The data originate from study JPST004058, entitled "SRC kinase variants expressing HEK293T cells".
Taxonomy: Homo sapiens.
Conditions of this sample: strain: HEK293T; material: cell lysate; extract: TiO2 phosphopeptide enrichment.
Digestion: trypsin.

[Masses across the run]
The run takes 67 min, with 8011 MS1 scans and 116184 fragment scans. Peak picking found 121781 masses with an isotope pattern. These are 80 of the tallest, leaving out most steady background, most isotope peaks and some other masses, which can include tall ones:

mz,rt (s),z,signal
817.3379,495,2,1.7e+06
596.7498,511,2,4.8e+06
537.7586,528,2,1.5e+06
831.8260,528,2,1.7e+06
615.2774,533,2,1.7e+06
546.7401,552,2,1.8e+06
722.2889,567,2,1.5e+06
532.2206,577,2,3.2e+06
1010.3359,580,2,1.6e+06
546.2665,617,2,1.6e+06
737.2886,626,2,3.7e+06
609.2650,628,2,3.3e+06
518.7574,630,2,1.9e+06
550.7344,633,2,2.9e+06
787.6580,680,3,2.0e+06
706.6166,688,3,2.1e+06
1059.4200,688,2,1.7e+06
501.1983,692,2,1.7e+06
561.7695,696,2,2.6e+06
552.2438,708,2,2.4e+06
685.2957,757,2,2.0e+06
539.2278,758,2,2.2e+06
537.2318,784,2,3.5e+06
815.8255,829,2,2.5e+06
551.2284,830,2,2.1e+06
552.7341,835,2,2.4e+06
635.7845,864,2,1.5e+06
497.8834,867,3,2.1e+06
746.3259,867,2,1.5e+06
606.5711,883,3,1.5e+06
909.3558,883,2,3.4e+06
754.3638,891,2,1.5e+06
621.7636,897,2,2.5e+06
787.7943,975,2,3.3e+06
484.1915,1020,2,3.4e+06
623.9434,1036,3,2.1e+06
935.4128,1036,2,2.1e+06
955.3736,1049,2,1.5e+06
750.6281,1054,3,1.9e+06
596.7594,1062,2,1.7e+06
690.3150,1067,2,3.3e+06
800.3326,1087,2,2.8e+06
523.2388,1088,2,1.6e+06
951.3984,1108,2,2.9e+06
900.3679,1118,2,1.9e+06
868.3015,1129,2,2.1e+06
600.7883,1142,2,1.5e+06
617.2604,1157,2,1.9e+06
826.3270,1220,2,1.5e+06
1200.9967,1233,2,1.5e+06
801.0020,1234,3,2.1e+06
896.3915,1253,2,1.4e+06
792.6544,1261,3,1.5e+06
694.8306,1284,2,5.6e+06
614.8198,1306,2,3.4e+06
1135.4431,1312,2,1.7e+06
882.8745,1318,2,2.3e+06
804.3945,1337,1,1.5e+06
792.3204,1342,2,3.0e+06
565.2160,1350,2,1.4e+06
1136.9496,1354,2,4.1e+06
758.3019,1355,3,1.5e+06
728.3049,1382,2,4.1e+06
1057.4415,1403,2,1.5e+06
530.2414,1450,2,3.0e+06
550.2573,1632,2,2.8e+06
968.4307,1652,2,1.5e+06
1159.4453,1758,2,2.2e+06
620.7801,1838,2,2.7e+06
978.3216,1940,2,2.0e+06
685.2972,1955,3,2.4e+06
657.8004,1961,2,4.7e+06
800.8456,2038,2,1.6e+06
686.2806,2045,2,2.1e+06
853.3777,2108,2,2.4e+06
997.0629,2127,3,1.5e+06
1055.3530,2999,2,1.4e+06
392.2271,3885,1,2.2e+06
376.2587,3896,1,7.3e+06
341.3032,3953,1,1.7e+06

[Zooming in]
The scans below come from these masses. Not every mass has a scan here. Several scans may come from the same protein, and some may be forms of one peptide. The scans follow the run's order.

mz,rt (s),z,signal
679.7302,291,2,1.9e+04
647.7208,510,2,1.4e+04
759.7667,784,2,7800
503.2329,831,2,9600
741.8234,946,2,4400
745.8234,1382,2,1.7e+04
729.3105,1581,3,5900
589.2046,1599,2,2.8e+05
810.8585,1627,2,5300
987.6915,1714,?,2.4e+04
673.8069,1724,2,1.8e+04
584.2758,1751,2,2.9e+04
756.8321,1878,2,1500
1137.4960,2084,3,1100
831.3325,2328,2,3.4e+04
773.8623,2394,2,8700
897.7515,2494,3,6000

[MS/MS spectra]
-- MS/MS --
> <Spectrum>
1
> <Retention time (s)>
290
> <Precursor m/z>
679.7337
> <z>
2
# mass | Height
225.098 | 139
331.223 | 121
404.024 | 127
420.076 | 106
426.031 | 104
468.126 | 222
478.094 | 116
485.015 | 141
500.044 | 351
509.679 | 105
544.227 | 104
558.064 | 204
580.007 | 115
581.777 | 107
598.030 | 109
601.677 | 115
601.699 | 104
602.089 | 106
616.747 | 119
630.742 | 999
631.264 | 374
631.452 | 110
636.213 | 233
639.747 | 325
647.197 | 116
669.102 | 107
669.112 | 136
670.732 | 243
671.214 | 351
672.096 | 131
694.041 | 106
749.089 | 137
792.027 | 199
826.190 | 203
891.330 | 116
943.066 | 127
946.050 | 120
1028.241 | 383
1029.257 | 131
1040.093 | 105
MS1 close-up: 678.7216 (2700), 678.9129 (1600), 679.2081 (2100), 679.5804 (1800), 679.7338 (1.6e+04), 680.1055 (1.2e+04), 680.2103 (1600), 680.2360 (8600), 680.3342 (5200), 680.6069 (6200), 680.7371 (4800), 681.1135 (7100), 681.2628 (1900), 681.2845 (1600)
Suggested sequence: SHY[Phospho]Y[Phospho]DSDRR (98%)
Source protein: Histone-lysine N-methyltransferase SETD2 (SETD2, Q9BYW2)
Interpreted peaks: b2 at 225.098, y2 at 331.223, b3 at 468.126, int. Y[Phospho]Y[Phospho]D at 602.089, prec-H3PO4++ at 630.742, y8++ at 636.213, prec-H2O++ at 670.732, prec-NH3++ at 671.214, b5 at 826.190, y6 at 891.330, b7 at 1028.241

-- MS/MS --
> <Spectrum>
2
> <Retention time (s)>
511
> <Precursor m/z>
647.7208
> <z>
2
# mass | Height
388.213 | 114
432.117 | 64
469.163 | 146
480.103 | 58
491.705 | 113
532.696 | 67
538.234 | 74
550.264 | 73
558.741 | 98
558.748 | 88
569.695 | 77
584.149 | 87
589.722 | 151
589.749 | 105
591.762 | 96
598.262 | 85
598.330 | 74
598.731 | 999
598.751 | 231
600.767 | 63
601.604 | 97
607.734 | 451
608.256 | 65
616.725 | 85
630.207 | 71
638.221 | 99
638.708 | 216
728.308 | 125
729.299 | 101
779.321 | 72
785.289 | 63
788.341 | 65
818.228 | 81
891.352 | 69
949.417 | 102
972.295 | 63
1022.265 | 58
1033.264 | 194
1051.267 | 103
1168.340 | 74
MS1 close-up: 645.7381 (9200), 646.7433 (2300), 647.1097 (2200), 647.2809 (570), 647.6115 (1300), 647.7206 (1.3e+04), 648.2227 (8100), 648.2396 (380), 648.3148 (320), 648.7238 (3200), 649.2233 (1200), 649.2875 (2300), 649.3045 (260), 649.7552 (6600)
Suggested sequence: Y[Phospho]RS[Phospho]PY[Phospho]SGPK (45%) or anything else (55%)
Source protein: RNA-binding protein 39 (RBM39, Q14498), if the peptide is right
Interpreted peaks: y4 at 388.213, b3-H3PO4 at 469.163, prec-H3PO4++ at 598.731, prec-H2O++ at 638.708, y6 at 728.308, b7-H2O at 1033.264, b7 at 1051.267

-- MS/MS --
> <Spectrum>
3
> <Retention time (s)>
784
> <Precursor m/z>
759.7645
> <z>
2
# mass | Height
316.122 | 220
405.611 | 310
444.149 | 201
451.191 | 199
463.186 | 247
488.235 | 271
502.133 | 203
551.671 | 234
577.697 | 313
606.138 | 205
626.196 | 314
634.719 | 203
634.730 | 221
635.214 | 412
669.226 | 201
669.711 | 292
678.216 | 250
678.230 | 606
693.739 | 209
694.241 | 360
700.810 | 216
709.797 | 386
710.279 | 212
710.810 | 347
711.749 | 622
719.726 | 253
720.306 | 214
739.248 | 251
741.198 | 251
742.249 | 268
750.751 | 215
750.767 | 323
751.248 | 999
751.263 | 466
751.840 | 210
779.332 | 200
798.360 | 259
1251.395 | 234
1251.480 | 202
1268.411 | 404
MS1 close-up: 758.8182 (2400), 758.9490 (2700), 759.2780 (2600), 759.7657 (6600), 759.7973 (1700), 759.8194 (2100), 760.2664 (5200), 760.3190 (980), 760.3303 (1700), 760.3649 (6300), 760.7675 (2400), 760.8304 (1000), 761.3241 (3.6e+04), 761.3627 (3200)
Suggested sequence: none found

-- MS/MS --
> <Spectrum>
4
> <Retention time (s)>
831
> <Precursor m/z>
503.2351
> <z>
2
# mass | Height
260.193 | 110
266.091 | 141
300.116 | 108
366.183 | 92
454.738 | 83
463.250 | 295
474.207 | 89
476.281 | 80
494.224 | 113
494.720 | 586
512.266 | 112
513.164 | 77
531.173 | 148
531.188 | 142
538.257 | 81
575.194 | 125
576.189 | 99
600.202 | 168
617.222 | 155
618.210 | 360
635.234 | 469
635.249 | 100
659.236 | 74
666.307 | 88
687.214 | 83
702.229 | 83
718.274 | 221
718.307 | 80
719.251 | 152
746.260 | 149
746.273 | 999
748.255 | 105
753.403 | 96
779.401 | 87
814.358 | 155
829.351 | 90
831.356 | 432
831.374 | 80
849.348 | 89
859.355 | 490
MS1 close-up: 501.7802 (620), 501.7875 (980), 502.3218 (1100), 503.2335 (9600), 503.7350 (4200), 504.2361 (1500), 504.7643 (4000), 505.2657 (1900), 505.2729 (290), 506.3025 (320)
Suggested sequence: RMY[Phospho]SQLK (90%)
Source protein: Dynamin-binding protein (DNMBP, Q6XZF7)
Interpreted peaks: y2 at 260.193, prec-H2O++ at 494.224, prec-NH3++ at 494.720, b3-H2O at 513.164, b3 at 531.173, b4-H2O at 600.202, b4 at 618.210, y5 at 718.307, b5 at 746.273, y6-H2O at 831.356, y6 at 849.348, b6 at 859.355

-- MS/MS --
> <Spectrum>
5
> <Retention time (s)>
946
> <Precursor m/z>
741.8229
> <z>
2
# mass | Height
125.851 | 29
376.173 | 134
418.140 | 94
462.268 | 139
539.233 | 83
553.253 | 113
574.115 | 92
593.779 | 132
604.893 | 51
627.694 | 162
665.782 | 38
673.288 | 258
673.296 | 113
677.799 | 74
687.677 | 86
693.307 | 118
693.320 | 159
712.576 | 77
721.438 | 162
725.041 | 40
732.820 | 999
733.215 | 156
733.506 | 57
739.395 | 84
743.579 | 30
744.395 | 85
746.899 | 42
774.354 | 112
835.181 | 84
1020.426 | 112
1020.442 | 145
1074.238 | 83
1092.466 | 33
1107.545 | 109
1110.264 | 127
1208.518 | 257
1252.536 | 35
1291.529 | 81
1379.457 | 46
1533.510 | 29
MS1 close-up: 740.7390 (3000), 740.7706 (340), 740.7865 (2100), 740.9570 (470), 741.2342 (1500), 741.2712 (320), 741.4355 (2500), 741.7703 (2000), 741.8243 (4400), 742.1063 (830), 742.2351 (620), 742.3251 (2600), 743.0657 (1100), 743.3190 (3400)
Suggested sequence: HHTSSVY[Phospho]SISER (90%)
Source protein: Dynamin-binding protein (DNMBP, Q6XZF7)
Interpreted peaks: b3 at 376.173, y11++ at 673.296, prec-H2O++ at 732.820, y8 at 1020.442, b9 at 1092.466, y10 at 1208.518

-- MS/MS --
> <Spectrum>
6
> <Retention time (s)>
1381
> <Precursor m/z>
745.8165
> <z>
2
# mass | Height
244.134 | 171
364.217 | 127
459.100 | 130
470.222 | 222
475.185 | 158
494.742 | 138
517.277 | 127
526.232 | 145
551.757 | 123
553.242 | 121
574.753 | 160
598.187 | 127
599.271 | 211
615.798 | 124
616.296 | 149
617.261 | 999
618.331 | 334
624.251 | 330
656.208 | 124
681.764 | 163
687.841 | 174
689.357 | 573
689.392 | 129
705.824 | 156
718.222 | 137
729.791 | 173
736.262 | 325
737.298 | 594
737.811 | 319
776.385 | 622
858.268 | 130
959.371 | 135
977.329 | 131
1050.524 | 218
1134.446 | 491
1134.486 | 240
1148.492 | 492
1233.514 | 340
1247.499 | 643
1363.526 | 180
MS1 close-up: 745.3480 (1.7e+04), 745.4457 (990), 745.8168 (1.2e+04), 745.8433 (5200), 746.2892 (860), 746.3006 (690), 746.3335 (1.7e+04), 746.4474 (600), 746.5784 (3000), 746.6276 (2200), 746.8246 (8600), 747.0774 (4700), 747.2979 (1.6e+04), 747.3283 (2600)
Suggested sequence: KDPEERPTFEY[Phospho] (99%)
Source protein: Tyrosine-protein kinase Fyn (FYN, P06241)
Interpreted peaks: b4 at 470.222, b5 at 599.271, y9++ at 624.251, y10++ at 681.764, y5 at 736.262, prec-NH3++ at 737.298, y9 at 1247.499

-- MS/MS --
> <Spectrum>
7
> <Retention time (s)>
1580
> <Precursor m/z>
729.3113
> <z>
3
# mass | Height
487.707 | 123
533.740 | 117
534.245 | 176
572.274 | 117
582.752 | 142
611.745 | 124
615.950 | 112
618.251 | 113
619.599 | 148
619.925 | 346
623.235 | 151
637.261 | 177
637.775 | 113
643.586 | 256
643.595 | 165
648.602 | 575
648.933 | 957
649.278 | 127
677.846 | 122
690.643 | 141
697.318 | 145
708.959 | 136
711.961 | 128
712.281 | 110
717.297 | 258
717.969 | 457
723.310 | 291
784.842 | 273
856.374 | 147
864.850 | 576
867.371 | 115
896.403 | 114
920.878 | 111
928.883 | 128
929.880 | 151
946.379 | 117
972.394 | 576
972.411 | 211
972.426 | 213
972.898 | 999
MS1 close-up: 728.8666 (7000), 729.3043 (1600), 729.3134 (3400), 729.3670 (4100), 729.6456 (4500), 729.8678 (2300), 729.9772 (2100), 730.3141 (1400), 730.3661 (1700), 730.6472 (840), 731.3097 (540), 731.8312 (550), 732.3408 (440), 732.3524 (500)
Suggested sequence: ELSQC[Carbamidomethyl]NC[Carbamidomethyl]IDLSKS[Phospho]PDPDK (75%) or ELSQC[Carbamidomethyl]NC[Carbamidomethyl]IDLS[Phospho]KSPDPDK (15%)
The doubt is over which residue is modified.
Source protein: Terminal uridylyltransferase 4 (TUT4, Q5TAX3)
Interpreted peaks under the best match: y9++ at 533.740, y10-NH3++ at 582.752, b5 at 618.251, y16+++ at 648.602, y16+++ 13C at 648.933, prec-H2O+++ at 723.310, y13++ at 784.842, y14++ at 864.850, y15++ at 928.883, y16++ at 972.394, y16++ 13C at 972.898

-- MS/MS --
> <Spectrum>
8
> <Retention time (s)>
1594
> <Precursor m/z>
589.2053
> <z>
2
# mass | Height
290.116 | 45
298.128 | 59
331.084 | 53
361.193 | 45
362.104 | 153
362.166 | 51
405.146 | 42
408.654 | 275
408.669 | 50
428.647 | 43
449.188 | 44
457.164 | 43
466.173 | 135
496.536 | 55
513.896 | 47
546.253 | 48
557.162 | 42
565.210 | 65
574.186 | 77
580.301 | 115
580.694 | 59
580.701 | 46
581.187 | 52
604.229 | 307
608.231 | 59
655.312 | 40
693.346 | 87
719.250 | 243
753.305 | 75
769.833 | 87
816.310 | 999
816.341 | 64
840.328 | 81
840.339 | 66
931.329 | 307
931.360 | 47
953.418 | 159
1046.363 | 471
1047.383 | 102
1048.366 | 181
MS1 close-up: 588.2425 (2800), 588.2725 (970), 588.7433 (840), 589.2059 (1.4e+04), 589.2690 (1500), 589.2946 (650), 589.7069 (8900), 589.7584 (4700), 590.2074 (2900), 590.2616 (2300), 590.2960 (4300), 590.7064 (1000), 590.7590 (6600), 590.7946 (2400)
Suggested sequence: MDDPDY[Phospho]WR (99%)
Source protein: Ribosome biogenesis protein BOP1 (BOP1, Q14137)
Interpreted peaks: y2 at 361.193, b3 at 362.104, y5++ at 408.654, y6-H2O++ at 457.164, y6++ at 466.173, b5 at 574.186, prec-NH3++ at 580.694, y3 at 604.229, y4 at 719.250, y5 at 816.310, y6 at 931.329, y7 at 1046.363

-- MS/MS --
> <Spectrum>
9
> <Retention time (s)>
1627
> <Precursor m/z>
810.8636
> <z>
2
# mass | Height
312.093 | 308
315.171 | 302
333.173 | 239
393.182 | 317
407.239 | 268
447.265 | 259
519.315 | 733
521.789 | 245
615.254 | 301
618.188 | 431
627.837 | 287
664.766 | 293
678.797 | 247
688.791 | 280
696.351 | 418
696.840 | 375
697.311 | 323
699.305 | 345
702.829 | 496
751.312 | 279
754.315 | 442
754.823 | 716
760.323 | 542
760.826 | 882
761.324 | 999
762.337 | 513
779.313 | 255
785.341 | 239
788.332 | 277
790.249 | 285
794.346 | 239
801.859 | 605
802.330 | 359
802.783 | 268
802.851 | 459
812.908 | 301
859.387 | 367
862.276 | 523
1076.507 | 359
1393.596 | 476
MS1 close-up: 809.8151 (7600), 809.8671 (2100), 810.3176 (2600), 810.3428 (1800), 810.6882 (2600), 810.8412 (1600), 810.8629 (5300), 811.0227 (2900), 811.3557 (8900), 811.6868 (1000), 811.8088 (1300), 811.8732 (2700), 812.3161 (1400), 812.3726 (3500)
Suggested sequence: INSDDSNLY[Phospho]LTASK (90%)
Source protein: Ras-related protein Rab-34 (RAB34, Q9BZG1)
Interpreted peaks: b3 at 315.171, y5 at 519.315, y12-NH3++ at 688.791, y12++ at 697.311, y13++ at 754.315, y13++ 13C at 754.823, y6 at 762.337, prec-H2O++ at 801.859, b8 at 859.387, y9 at 1076.507, y12 at 1393.596

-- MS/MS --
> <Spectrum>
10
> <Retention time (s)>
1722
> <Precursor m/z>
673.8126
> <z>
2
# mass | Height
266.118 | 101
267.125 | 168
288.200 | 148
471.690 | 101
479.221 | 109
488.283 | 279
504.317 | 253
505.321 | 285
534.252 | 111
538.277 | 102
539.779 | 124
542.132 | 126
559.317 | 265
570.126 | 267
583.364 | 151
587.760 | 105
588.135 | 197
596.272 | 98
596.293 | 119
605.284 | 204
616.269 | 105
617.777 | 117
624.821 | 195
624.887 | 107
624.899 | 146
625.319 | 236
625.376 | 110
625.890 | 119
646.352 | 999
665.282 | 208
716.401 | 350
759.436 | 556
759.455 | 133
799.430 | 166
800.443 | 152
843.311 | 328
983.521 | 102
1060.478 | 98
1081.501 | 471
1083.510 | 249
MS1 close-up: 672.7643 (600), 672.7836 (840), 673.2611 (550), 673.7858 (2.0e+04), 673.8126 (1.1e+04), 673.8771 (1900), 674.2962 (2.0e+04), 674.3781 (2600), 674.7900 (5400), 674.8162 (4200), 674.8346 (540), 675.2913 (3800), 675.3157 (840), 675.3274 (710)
Suggested sequence: no confident match

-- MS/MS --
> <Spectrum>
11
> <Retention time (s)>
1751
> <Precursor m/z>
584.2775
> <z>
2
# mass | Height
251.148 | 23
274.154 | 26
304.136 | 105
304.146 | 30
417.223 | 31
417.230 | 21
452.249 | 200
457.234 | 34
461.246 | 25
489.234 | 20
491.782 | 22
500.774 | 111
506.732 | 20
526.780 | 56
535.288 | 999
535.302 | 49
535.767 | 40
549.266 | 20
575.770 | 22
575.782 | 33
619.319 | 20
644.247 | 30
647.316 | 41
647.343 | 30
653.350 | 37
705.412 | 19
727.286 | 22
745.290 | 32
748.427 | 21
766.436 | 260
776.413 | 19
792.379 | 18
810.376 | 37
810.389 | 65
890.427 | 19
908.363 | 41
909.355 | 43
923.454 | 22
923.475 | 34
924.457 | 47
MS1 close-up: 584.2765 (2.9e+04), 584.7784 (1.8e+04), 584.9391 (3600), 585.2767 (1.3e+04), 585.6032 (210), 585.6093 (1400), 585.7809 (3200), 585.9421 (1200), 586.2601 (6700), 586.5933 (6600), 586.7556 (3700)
Suggested sequence: S[Phospho]PHIETYLK (99%)
Source protein: Nucleolar GTP-binding protein 2 (GNL2, Q13823)
Interpreted peaks: int. HI at 251.148, b3-H3PO4 at 304.136, b4-H3PO4 at 417.223, y7++ at 452.249, y8++ at 500.774, prec-H3PO4++ at 535.288, prec-NH3++ at 575.770, b5 at 644.247, b6-H3PO4 at 647.316, y5 at 653.350, b6-H2O at 727.286, b6 at 745.290, y6-H2O at 748.427, y6 at 766.436, b7-H3PO4 at 810.376, b7 at 908.363, b8-H3PO4 at 923.454

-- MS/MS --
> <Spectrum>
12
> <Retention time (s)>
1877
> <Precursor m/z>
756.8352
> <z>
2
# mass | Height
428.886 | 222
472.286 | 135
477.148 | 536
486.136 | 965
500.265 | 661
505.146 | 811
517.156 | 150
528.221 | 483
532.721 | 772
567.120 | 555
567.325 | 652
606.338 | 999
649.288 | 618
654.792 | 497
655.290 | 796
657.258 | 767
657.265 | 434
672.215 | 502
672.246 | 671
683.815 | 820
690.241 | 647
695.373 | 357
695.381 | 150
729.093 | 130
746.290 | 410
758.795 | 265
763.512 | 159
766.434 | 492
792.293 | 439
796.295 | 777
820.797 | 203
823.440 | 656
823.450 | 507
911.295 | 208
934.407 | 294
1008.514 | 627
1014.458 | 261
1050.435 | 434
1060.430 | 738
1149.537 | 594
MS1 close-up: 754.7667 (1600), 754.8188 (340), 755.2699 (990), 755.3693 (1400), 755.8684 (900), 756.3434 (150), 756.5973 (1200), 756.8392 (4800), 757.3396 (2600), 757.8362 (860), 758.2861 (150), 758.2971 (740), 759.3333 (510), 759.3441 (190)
Suggested sequence: GFGY[Phospho]GQGAGALVHAQ (90%)
Source protein: Cysteine and glycine-rich protein 2 (CSRP2, Q16527)
Interpreted peaks: int. GY[Phospho]GQ at 486.136, b4 at 505.146, y5 at 567.325, y13++ at 654.792, y13++ 13C at 655.290, b6-H2O at 672.215, b6 at 690.241, y7 at 695.381, y8 at 766.434, y9 at 823.440, y11 at 1008.514

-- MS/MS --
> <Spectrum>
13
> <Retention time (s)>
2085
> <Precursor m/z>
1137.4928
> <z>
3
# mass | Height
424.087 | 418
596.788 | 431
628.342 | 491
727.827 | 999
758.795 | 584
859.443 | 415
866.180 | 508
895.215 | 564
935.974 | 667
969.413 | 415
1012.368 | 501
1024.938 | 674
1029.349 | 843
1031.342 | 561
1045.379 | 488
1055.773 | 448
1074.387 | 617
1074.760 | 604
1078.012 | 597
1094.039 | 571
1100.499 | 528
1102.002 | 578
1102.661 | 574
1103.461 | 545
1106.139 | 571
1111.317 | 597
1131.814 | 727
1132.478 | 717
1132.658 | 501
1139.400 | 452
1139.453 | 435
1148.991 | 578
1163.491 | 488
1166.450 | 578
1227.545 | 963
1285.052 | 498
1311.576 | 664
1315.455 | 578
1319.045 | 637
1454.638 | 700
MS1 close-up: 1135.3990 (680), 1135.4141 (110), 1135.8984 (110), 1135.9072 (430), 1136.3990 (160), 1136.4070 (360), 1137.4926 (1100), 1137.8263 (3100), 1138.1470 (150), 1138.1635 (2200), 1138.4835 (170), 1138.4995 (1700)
Suggested sequence: NNVGERDDDVPADMVAEESGPGAQNS[Phospho]PYQLR (55%) or anything else (45%)
Source protein: F-box only protein 11 (FBXO11, Q86XK2), if the peptide is right
Interpreted peaks: y13++ at 727.827, y7-H3PO4 at 859.443, prec-NH3+++ at 1131.814, y21++ at 1148.991, b23++ at 1163.491, b24++ at 1227.545, b26-H3PO4++ at 1319.045, y13 at 1454.638

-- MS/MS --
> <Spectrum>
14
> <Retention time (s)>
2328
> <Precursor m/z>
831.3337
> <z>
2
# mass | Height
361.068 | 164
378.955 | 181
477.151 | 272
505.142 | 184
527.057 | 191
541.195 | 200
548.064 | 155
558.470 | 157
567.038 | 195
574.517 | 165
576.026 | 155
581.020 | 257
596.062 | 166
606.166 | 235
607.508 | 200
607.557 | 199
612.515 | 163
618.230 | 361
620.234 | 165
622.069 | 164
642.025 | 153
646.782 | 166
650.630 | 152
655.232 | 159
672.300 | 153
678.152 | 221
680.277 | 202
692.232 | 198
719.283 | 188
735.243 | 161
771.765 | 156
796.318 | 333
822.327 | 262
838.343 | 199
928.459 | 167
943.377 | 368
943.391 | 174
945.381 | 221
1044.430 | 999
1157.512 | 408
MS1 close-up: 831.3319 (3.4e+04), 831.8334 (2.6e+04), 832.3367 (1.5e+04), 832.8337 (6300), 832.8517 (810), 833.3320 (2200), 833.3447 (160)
Suggested sequence: GY[Phospho]GFITFSDSEC[Carbamidomethyl]AK (90%)
Source protein: RNA-binding protein 39 (RBM39, Q14498)
Interpreted peaks: a4 at 477.151, b4 at 505.142, b5 at 618.230, y12-H2O++ at 672.300, b6 at 719.283, y7 at 796.318, prec-H2O++ at 822.327, y8 at 943.377, y9 at 1044.430, y10 at 1157.512

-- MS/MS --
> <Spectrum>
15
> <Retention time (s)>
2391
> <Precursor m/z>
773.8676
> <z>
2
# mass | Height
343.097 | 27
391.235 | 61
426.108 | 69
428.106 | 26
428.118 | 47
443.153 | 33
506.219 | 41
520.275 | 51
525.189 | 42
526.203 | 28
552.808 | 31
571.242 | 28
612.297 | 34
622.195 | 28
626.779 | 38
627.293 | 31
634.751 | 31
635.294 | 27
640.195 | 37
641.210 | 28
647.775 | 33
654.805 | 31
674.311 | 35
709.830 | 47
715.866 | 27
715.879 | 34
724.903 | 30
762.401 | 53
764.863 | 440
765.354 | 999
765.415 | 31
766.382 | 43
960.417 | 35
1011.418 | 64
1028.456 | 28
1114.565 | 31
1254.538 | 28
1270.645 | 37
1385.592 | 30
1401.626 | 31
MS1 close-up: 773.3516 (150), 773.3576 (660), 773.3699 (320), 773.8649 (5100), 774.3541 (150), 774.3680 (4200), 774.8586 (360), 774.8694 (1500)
Suggested sequence: QAY[Phospho]VDKLEELMK (99%)
Source protein: Heat shock protein 105 kDa (HSPH1, Q92598)
Interpreted peaks: y3 at 391.235, y4 at 520.275, b10-NH3++ at 626.779, b10++ at 635.294, b5-NH3 at 640.195, y10++ at 674.311, y11++ at 709.830, y6 at 762.401, prec-NH3++ at 765.354, y11-NH3 at 1401.626

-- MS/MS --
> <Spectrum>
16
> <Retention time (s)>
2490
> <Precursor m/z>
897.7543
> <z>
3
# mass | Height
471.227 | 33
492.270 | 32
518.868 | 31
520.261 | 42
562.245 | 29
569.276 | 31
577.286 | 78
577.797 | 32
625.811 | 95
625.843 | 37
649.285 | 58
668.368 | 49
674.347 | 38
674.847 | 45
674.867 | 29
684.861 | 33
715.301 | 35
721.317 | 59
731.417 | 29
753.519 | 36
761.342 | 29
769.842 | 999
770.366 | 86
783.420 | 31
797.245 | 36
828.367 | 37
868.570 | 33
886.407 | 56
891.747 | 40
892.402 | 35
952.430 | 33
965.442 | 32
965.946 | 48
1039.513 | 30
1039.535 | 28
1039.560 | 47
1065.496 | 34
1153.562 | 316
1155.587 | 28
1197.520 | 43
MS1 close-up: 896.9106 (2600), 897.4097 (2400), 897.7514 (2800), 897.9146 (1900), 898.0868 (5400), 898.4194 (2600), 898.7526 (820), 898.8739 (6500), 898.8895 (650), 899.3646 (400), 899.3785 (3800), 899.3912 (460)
Suggested sequence: LALPGHAESYNPPPEY[Phospho]LLSEEER (90%)
Source protein: Ribosome biogenesis protein BOP1 (BOP1, Q14137)
Interpreted peaks: b10++ at 520.261, y4 at 562.245, b11++ at 577.286, b12++ at 625.811, y5 at 649.285, b13++ at 674.347, b13++ 13C at 674.847, y11++ at 721.317, y12++ at 769.842, prec-H2O+++ at 891.747, b17++ at 965.442, b17++ 13C at 965.946, b10 at 1039.513, b19++ at 1065.496, b11 at 1153.562, y20++ at 1197.520

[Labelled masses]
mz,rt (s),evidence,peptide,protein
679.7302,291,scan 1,SHY[Phospho]Y[Phospho]DSDRR,SETD2
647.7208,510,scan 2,Y[Phospho]RS[Phospho]PY[Phospho]SGPK (only a guess),"RBM39, if the peptide is right"
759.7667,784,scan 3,unlabelled,-
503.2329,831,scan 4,RMY[Phospho]SQLK,DNMBP
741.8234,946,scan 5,HHTSSVY[Phospho]SISER,DNMBP
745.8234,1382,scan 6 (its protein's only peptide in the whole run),KDPEERPTFEY[Phospho],FYN (rests on one peptide)
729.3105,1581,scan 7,ELSQC[Carbamidomethyl]NC[Carbamidomethyl]IDLSKS[Phospho]PDPDK (site uncertain),TUT4
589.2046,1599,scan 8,MDDPDY[Phospho]WR,BOP1
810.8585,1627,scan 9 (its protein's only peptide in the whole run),INSDDSNLY[Phospho]LTASK,RAB34 (rests on one peptide)
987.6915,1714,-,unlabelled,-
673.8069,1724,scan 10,unlabelled,-
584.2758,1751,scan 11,S[Phospho]PHIETYLK,GNL2
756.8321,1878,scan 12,GFGY[Phospho]GQGAGALVHAQ,CSRP2
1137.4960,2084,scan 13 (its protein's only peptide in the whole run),NNVGERDDDVPADMVAEESGPGAQNS[Phospho]PYQLR (uncertain),"FBXO11, if the peptide is right (rests on one peptide)"
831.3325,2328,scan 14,GY[Phospho]GFITFSDSEC[Carbamidomethyl]AK,RBM39
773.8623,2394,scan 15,QAY[Phospho]VDKLEELMK,HSPH1
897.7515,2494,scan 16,LALPGHAESYNPPPEY[Phospho]LLSEEER,BOP1

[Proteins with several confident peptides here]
- Scans 4 and 5: 2 peptides of Dynamin-binding protein (DNMBP, Q6XZF7). These scans cover residues 463-469 and 509-520 of its 1577 residues.
- Scans 8 and 16: 2 peptides of Ribosome biogenesis protein BOP1 (BOP1, Q14137). These scans cover residues 176-183 and 305-327 of its 746 residues.